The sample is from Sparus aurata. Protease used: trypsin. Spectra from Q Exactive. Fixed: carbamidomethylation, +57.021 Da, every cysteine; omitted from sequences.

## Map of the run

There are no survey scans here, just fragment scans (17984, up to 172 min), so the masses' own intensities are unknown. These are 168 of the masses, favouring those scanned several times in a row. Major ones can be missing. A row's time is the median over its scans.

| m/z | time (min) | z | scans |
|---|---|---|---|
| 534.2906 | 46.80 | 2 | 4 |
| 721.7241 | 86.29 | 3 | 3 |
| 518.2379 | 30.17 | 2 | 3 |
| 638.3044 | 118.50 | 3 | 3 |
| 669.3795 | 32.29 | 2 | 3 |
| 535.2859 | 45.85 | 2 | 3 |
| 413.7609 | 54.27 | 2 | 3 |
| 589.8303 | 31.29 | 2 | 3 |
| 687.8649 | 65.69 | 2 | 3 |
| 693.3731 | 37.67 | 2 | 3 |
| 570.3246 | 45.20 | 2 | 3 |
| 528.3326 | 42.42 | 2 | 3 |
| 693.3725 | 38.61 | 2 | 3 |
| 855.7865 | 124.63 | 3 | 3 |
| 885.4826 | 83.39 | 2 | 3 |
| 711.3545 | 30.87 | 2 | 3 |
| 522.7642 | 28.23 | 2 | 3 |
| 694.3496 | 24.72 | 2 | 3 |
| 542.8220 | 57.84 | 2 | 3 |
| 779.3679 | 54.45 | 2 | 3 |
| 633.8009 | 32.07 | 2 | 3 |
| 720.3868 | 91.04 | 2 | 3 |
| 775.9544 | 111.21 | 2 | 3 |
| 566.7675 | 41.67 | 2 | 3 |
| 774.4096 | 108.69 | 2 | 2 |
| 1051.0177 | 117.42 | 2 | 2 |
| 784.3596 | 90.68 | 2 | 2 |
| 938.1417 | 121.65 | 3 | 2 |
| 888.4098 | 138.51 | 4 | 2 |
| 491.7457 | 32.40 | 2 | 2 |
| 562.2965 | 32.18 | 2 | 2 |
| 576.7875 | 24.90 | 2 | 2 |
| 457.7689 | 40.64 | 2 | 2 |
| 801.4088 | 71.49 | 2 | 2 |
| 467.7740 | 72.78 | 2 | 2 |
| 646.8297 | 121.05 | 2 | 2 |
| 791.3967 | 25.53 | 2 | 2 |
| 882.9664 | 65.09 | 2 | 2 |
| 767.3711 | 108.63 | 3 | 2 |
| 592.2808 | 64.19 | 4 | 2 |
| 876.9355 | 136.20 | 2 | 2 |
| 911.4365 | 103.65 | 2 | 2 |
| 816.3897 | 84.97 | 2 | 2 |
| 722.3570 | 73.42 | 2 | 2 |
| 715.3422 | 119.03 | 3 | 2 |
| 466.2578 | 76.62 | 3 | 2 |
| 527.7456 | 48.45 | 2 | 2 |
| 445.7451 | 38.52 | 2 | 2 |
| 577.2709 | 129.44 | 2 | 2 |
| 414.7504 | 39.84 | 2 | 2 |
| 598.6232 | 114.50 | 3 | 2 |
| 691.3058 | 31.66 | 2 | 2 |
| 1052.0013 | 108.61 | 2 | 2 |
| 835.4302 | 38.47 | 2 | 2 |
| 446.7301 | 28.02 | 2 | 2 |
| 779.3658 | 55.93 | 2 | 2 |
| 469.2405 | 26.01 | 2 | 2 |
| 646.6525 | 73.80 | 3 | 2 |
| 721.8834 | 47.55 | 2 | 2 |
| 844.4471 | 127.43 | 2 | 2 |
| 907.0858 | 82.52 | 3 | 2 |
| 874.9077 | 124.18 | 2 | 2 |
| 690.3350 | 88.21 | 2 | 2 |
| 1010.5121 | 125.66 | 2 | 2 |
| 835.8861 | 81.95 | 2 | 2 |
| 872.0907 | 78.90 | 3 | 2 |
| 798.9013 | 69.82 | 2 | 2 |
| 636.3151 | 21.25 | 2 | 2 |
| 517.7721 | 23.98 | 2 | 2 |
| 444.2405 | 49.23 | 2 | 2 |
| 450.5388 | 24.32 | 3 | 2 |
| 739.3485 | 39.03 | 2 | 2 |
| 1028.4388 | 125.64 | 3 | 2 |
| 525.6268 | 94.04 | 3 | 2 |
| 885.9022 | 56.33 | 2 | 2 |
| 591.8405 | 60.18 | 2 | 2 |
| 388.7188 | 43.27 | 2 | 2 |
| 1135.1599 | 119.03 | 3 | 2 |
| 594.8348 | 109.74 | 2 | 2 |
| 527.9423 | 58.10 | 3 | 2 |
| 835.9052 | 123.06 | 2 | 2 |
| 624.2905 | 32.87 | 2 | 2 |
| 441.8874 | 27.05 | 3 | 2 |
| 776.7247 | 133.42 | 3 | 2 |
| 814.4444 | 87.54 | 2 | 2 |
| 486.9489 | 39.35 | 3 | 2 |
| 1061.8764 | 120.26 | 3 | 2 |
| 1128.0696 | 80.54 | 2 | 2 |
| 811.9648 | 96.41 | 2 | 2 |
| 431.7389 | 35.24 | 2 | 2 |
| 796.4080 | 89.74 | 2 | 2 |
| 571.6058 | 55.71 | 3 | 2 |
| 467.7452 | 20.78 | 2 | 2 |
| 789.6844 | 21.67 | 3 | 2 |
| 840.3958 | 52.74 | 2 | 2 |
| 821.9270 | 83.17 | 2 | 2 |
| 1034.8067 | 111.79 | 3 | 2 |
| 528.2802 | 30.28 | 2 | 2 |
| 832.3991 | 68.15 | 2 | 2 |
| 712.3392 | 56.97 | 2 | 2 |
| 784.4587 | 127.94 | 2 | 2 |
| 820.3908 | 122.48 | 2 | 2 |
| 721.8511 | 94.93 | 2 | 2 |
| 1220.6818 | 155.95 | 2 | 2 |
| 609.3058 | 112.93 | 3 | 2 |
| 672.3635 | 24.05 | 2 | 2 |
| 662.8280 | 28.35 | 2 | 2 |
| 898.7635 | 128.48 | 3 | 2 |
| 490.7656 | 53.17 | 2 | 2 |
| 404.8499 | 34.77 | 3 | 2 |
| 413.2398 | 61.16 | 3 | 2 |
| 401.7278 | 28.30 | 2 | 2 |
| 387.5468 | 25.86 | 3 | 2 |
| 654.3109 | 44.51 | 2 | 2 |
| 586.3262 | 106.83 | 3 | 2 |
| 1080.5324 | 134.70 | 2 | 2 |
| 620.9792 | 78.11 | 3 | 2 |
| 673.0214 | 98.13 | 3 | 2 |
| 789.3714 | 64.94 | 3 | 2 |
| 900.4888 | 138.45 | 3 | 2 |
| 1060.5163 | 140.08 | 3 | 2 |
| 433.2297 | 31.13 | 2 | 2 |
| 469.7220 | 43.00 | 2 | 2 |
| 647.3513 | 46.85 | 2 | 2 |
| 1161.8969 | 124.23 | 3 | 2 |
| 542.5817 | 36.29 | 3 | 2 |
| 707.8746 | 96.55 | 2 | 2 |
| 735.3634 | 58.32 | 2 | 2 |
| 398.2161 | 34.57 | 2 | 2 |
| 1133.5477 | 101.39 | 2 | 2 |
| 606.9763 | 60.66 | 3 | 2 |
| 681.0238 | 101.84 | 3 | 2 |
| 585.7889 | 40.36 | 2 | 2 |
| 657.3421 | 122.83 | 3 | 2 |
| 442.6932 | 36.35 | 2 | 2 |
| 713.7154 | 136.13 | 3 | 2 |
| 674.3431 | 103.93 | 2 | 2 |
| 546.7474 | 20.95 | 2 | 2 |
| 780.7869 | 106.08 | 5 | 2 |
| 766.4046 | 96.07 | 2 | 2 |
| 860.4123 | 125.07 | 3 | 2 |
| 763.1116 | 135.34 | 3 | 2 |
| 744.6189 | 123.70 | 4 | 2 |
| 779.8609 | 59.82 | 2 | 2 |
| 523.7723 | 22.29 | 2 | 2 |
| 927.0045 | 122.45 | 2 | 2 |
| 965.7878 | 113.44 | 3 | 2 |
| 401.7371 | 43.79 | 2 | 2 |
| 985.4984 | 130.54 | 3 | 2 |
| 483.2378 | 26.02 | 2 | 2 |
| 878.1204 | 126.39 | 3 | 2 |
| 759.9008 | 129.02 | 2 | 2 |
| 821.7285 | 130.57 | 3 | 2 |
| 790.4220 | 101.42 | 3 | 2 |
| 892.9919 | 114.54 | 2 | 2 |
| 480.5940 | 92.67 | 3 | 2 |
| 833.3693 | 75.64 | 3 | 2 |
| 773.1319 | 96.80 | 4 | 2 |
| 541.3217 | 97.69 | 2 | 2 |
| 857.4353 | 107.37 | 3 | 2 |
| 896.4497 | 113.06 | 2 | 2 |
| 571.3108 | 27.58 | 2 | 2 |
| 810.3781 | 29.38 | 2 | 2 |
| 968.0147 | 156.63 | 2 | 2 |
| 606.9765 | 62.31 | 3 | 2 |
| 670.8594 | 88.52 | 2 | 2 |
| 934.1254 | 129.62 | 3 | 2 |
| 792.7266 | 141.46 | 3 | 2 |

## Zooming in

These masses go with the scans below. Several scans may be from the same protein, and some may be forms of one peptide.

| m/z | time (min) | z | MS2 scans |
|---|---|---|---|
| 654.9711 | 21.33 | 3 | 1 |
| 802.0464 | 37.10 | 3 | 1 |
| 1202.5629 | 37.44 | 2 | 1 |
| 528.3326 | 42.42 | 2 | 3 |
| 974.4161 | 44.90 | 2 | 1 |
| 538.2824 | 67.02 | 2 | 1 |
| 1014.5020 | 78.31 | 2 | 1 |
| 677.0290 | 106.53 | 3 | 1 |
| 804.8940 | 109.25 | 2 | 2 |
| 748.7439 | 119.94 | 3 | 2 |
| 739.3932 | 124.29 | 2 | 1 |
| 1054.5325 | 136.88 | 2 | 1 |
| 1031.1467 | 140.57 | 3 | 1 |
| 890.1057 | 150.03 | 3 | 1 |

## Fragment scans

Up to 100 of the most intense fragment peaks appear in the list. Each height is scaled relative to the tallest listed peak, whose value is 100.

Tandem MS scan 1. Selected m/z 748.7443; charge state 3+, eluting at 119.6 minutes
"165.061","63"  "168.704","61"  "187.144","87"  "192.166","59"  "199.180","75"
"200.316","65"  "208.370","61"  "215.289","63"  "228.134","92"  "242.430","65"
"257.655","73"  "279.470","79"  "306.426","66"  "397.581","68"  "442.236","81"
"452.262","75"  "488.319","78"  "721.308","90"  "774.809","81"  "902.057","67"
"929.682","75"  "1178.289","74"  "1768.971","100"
Peak annotations: no ion series assigned
Sequence: not identified

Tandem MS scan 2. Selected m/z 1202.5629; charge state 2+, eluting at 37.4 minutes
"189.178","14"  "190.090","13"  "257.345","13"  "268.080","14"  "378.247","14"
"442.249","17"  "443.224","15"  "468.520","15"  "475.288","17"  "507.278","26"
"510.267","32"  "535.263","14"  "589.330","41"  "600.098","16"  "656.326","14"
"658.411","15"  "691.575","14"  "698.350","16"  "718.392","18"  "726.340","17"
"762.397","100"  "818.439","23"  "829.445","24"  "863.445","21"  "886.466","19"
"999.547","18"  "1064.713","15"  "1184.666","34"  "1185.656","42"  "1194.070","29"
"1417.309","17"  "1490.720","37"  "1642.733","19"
Peak annotations: y5 507.278; y8 762.397; y9 863.445; y14 1490.720; b5 510.267; b7 726.340; b15 1642.733; a7 698.350
Sequence: ALSHTSETSPCQELTPSASATTK - 90%
Source protein: Cordon-bleu WH2 repeat protein like 1 (COBLL1, A0A671XJD6)

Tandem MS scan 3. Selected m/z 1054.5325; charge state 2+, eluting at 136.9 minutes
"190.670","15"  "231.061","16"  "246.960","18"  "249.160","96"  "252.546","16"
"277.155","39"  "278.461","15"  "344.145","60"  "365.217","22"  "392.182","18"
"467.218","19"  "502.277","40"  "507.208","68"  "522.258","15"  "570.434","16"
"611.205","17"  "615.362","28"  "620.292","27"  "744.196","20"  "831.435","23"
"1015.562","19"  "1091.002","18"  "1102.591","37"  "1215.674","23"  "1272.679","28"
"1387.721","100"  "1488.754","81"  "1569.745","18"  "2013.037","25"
Peak annotations: y3 365.217; y4 502.277; y5 615.362; y7 831.435; y9 1015.562; y10 1102.591; y11 1215.674; b2 277.155; b3 392.182; b4 507.208; b5 620.292; a2 249.160; int. DD 231.061; int. IDD 344.145
Sequence: YIDDLTNGLSALSELHAFK selected as M+1 - 90%
Source protein: Alpha-1 globin (LOC115576217, Q19LH3)

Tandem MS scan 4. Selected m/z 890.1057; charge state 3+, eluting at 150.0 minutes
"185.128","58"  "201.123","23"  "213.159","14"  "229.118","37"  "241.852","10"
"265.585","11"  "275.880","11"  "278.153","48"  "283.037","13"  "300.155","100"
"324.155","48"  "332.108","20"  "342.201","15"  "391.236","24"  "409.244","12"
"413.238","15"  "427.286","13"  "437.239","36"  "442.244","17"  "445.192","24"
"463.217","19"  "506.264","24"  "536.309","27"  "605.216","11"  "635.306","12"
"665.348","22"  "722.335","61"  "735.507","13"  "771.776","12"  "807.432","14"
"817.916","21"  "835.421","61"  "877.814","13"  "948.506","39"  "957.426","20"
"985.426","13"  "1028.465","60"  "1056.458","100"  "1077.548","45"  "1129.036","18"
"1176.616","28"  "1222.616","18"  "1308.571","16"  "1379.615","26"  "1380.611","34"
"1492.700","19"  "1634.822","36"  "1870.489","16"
Peak annotations: y2 278.153; y3 391.236; y4 506.264; y5 635.306; y6 722.335; y7 835.421; y8 948.506; y9 1077.548; y10 1176.616; y14 1634.822; y14++ 817.916; b2 185.128; b3 300.155; b4 413.238; b13 1379.615; b14 1492.700; int. LS 201.123; int. LV 213.159; int. LD 229.118; int. SED 332.108; int. LDL 342.201; int. LSED 445.192; b13 13C 1380.611
Sequence: ALDLYSDNAAPPELVEILSEDIMK with a sodium ion in place of a proton (+21.982 Da); the site is not settled - 90%
Source protein: Protein disulfide-isomerase A6 (PDIA6, A0A671WDS1)

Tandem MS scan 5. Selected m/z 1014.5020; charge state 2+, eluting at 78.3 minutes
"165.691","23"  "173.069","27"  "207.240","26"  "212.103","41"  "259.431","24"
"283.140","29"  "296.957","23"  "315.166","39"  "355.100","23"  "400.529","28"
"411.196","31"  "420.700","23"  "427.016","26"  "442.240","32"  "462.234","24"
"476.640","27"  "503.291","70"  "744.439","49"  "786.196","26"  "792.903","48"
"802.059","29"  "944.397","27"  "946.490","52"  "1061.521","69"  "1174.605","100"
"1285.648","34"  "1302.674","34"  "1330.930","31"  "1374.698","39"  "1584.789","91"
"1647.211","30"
Peak annotations: y5 503.291; y7 744.439; y9 946.490; y10 1061.521; y11 1174.605; y12 1302.674; y15 1584.789; y15++ 792.903; b3 315.166; y12-NH3 1285.648; int. PN 212.103; int. PNA 283.140; int. PNAQ 411.196
Sequence: LNSEPNAQLDSDQIAGLSR - 90%
Source protein: Cordon-bleu WH2 repeat protein like 1 (COBLL1, A0A671XJD6)

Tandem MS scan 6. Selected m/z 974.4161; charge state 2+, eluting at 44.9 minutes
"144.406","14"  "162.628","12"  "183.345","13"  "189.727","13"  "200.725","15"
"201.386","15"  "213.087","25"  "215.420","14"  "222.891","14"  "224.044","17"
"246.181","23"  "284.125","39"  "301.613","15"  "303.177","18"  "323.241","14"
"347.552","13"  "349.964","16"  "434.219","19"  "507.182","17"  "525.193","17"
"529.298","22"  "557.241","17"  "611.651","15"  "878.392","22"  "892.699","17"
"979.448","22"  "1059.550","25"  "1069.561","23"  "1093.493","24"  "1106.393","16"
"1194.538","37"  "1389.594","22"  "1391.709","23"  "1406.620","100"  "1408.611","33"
Peak annotations: y2 303.177; y3 434.219; y7 878.392; y8 979.448; y9 1093.493; y10 1194.538; y12 1406.620; y12-NH3 1389.594; b6-NH3 525.193; int. PDA 284.125
Sequence: GSNPDAPDTNTGNCLMQR - 90%
Source protein: Ankyrin repeat and FYVE domain containing 1 (ANKFY1, A0A671U098)

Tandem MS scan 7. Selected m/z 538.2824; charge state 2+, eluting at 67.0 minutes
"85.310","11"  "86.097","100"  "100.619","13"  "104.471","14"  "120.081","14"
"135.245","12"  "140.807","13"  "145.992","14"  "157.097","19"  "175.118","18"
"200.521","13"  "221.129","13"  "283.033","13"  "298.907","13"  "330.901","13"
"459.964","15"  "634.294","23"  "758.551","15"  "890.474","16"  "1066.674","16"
Peak annotations: no ion series assigned
Sequence: no peptide assigned

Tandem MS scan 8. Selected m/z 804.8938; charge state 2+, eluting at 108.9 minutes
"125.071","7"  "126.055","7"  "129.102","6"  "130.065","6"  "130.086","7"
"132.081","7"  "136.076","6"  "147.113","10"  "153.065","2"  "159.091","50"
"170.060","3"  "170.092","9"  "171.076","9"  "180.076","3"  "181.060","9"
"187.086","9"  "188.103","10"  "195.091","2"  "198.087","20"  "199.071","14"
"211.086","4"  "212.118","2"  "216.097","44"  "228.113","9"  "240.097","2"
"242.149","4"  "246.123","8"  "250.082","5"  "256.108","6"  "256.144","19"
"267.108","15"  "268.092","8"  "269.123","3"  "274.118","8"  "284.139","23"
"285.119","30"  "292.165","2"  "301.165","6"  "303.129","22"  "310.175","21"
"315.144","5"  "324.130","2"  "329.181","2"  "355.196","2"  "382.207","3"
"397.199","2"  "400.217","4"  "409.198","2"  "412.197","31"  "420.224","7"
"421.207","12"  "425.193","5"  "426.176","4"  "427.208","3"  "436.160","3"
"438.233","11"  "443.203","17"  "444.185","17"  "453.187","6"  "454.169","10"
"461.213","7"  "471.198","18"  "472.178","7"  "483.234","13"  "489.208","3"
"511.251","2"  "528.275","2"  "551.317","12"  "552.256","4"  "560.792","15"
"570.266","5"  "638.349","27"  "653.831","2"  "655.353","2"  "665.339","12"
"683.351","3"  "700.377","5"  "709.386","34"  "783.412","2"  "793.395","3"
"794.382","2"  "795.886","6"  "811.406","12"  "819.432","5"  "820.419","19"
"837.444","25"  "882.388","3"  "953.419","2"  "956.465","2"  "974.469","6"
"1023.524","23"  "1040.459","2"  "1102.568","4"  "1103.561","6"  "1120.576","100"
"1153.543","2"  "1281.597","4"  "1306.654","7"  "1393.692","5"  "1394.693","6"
Peak annotations: y1 147.113; y2 310.175; y3 438.233; y4 551.317; y5 638.349; y6 709.386; y6++ 355.196; y7 837.444; y8 1023.524; y9 1120.576; y9++ 560.792; y10 1306.654; y10++ 653.831; y11 1393.692; b2 216.097; b3 303.129; b4 489.208; y1-H2O 129.102; y1-NH3 130.086; y2-H2O 292.165; y3-H2O 420.224; y3-NH3 421.207; y7-H2O 819.432; y7-NH3 820.419; y9-H2O 1102.568; b2-H2O 198.087; b2-NH3 199.071; b3-H2O 285.119; b4-H2O 471.198; b4-NH3 472.178; b7-H2O 882.388; b8-H2O 953.419; b9-H2O 1040.459; b10-H2O 1153.543; b11-H2O 1281.597; a2 188.103; a4 461.213; precursor-H2O++ 795.886; int. LQ 242.149; int. SW-CO 246.123; int. SW-H2O 256.108; int. WP-CO 256.144; int. SW 274.118; int. WP 284.139; int. WQ 315.144; int. SLQ 329.181; int. QASL 400.217; int. PWQ 412.197; int. PWQA 483.234; int. PWQAS 570.266; int. PWQASL 683.351; Y immonium 136.076; W immonium 159.091; y11 13C 1394.693
Sequence: QSSWPWQASLQYK - 99%
Source protein: pancreatic elastase II (LOC115584397, A0A671X997)

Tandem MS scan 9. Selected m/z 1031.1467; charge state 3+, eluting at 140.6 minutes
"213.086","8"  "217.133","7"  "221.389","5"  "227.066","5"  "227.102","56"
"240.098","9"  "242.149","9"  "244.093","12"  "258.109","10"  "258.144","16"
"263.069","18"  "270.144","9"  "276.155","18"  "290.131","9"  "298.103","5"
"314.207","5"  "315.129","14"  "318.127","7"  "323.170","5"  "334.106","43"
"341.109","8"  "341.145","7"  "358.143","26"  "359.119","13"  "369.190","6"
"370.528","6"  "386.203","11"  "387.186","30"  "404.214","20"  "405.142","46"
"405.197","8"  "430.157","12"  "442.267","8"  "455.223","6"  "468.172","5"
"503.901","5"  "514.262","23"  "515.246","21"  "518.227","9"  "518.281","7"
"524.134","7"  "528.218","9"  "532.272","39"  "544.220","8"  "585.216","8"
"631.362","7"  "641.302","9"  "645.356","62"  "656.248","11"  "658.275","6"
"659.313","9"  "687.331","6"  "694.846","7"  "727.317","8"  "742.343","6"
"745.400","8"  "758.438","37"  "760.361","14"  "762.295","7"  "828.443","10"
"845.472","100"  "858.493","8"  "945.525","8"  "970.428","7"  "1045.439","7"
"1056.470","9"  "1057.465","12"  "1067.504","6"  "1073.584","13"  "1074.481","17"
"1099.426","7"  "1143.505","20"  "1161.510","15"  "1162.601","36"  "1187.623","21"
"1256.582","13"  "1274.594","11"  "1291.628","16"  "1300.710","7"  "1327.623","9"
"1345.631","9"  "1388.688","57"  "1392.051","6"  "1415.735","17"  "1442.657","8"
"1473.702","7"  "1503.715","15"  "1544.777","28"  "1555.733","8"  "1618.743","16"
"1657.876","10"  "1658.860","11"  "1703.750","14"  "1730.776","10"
Peak annotations: y2 276.155; y3 404.214; y4 532.272; y5 645.356; y6 758.438; y7 845.472; y9 1162.601; y10 1291.628; y11 1388.688; y11++ 694.846; y12 1503.715; y13 1618.743; b7 659.313; b8 760.361; b11 1074.481; b12 1161.510; b13 1274.594; b14 1345.631; b15 1473.702; b17 1703.750; y2-H2O 258.144; y3-H2O 386.203; y3-NH3 387.186; y4-H2O 514.262; y4-NH3 515.246; y7-NH3 828.443; b3-H2O 270.144; b6-H2O 455.223; b7-H2O 641.302; b8-H2O 742.343; b11-H2O 1056.470; b11-NH3 1057.465; b12-H2O 1143.505; b13-H2O 1256.582; b14-H2O 1327.623; int. DP 213.086; int. PE 227.102; int. QE-H2O 240.098; int. LQ 242.149; int. QD 244.093; int. QE 258.109; int. MW-CO 290.131; int. SLL 314.207; int. GQE 315.129; int. MW 318.127; int. PEM 358.143; int. QDD 359.119; int. AQDD 430.157; int. SLLQ 442.267; int. PEMW 544.220
Sequence: LSSAGGWTGQESLAQDDPEMWSLLQQEK - 99%
Source protein: Serine hydroxymethyltransferase (SHMT2, A0A671VP96)

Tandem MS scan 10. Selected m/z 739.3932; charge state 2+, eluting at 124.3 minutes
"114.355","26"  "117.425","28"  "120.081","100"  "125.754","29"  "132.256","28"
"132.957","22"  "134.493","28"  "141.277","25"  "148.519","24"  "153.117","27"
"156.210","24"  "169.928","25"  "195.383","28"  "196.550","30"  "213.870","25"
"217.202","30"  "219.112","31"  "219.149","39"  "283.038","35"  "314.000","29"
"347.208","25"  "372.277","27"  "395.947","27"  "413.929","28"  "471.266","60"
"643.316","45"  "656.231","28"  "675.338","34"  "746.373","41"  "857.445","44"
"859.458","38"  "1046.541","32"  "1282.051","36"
Peak annotations: y6 675.338; y7 746.373; y8 859.458; b2 219.112; F immonium 120.081
Sequence: AFITWLANGDTIR - 90%
Source protein: Transducin beta like 2 (TBL2, A0A671YB65)

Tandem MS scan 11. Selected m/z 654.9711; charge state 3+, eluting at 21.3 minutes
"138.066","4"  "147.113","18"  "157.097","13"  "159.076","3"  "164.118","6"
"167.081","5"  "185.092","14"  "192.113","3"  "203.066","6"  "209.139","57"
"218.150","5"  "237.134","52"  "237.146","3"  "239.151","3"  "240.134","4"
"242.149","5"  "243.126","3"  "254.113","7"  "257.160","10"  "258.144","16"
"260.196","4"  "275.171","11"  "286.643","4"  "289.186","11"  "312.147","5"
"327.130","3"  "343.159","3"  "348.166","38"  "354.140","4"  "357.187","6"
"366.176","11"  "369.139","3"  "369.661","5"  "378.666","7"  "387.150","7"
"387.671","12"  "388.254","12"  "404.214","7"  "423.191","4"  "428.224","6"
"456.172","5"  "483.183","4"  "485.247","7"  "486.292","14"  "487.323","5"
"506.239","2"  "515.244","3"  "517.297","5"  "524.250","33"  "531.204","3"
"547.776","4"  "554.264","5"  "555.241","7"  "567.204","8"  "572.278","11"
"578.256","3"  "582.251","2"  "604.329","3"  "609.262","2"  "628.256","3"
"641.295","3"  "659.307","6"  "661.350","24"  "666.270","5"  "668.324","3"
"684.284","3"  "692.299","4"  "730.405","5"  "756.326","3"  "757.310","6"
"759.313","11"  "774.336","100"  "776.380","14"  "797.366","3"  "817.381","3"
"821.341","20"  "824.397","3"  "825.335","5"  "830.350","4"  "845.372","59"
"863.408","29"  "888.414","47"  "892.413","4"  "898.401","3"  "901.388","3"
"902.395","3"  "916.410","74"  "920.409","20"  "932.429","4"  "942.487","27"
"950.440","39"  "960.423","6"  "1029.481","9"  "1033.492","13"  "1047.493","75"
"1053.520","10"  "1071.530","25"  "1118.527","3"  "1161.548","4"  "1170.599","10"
Peak annotations: y1 147.113; y2 218.150; y3 289.186; y4 404.214; y5 517.297; y6 604.329; y7 661.350; y8 776.380; y9 863.408; y10 950.440; y11 1047.493; y11++ 524.250; y12 1118.527; b3 357.187; b4 428.224; b5 485.247; b5++ 243.126; b6 572.278; b6++ 286.643; b7 659.307; b8 774.336; b8++ 387.671; b9 845.372; b9++ 423.191; b10 916.410; y10-H2O 932.429; y11-H2O 1029.481; y11-H2O++ 515.244; b6-H2O 554.264; b7-H2O 641.295; b8-H2O 756.326; b8-NH3 757.310; b8-H2O++ 378.666; b10-H2O 898.401; a9 817.381; a10 888.414; int. PS-CO 157.097; int. PS-H2O 167.081; int. PS 185.092; int. SD 203.066; int. AAP 240.134; int. GSL 258.144; int. APSS 343.159; int. PSSD 387.150; int. PSSDGS 531.204
Sequence: RAEAGSSDAAPSSDGSLDAAK - 99%
Source protein: General vesicular transport factor p115 (USO1, A0A671WUZ8)
Likely interfering peptide: HVEPDNEVIQK [z=2] - b2 237.134; y2 275.171; b3 366.176; y3 388.254; y4 487.323; b5 578.256; b6 692.299; y6 730.405; b7 821.341; b8 920.409; y8 942.487; b9 1033.492; y9 1071.530; b10 1161.548; y10 1170.599

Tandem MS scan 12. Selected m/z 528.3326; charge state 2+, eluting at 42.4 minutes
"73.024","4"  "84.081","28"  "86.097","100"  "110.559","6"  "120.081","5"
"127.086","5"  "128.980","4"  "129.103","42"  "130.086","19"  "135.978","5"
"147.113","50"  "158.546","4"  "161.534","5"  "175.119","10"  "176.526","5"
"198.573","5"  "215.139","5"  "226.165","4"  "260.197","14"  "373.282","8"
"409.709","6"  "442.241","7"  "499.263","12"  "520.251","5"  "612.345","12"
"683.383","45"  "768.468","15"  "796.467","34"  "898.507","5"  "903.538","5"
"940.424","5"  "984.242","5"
Peak annotations: y1 147.113; y2 260.197; y3 373.282; b4 499.263; b5 612.345; b6 683.383; b7 796.467; y1-H2O 129.103; y1-NH3 130.086; y7-H2O 768.468; K-NH3 immonium 84.081; L/I immonium 86.097
Sequence: IRNDIALIK - 98%
Source protein: pancreatic elastase II (LOC115584397, A0A671X997)

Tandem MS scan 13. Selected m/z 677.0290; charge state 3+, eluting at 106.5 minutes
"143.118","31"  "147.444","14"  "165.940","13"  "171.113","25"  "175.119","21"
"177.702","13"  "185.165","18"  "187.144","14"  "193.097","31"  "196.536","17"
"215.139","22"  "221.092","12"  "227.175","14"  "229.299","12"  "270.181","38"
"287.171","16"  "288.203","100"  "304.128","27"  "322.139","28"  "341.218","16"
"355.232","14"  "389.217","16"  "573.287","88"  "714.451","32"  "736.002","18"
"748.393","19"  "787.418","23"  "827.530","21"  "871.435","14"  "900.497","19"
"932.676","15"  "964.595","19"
Peak annotations: y1 175.119; y2 288.203; y6 714.451; y7 827.530; y8 964.595; y14++ 748.393; b2 221.092; b3 322.139; b17++ 871.435; b3-H2O 304.128; a2 193.097; int. TL-CO 187.144; int. TL 215.139
Sequence: GYTLVSGGTDNHLVLVDLR - 90%
Source protein: Serine hydroxymethyltransferase (SHMT2, A0A671VP96)

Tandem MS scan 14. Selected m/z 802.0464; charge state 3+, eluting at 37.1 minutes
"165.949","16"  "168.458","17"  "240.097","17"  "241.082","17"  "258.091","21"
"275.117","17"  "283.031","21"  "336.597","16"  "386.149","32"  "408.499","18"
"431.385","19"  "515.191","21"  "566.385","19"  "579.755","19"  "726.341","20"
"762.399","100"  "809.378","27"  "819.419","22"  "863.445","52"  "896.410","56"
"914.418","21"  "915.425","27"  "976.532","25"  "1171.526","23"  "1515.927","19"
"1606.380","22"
Same neutral mass as scan 2, in a different charge state and at about the same time. Shared peaks include that scan's b7, y8 and y9.
Peak annotations: y8 762.399; y9 863.445; y10 976.532; b7 726.341; b9 914.418; b8-H2O 809.378; b9-H2O 896.410; int. PC 258.091; int. PCQ 386.149; int. PCQE 515.191
Sequence: ALSHTSETSPCQELTPSASATTK - 90%
Source protein: Cordon-bleu WH2 repeat protein like 1 (COBLL1, A0A671XJD6)

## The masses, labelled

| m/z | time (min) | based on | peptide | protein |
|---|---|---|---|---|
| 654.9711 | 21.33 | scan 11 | RAEAGSSDAAPSSDGSLDAAK | USO1 |
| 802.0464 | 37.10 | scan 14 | ALSHTSETSPCQELTPSASATTK | COBLL1 |
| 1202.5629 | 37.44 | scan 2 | ALSHTSETSPCQELTPSASATTK | COBLL1 |
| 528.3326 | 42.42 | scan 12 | IRNDIALIK | pancreatic elastase II (A0A671X997) |
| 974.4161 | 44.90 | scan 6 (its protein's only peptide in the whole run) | GSNPDAPDTNTGNCLMQR | ANKFY1 (rests on one peptide) |
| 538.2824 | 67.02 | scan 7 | unlabelled | - |
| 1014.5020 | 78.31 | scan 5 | LNSEPNAQLDSDQIAGLSR | COBLL1 |
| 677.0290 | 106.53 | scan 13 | GYTLVSGGTDNHLVLVDLR | SHMT2 |
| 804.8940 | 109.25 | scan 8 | QSSWPWQASLQYK | pancreatic elastase II (A0A671X997) |
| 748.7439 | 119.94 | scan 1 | unlabelled | - |
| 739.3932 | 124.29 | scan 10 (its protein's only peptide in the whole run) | AFITWLANGDTIR | TBL2 (rests on one peptide) |
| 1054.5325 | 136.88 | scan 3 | YIDDLTNGLSALSELHAFK selected as M+1 | Alpha-1 globin (Q19LH3) |
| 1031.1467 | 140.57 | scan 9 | LSSAGGWTGQESLAQDDPEMWSLLQQEK | SHMT2 |
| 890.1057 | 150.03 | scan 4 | ALDLYSDNAAPPELVEILSEDIMK, carrying a sodium ion in place of a proton (+21.982 Da) at an undetermined site | PDIA6 |

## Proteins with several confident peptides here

- Scans 2, 5 and 14: 2 peptides of Cordon-bleu WH2 repeat protein like 1 (COBLL1, A0A671XJD6). These scans cover residues 364-382 and 655-677 of its 1053 residues.
- Scans 8 and 12: 2 peptides of pancreatic elastase II (LOC115584397, A0A671X997). These scans cover residues 38-50 and 117-125 of its 268 residues.
- Scans 9 and 13: 2 peptides of Serine hydroxymethyltransferase (SHMT2, A0A671VP96). These scans cover residues 84-111 and 415-433 of its 550 residues.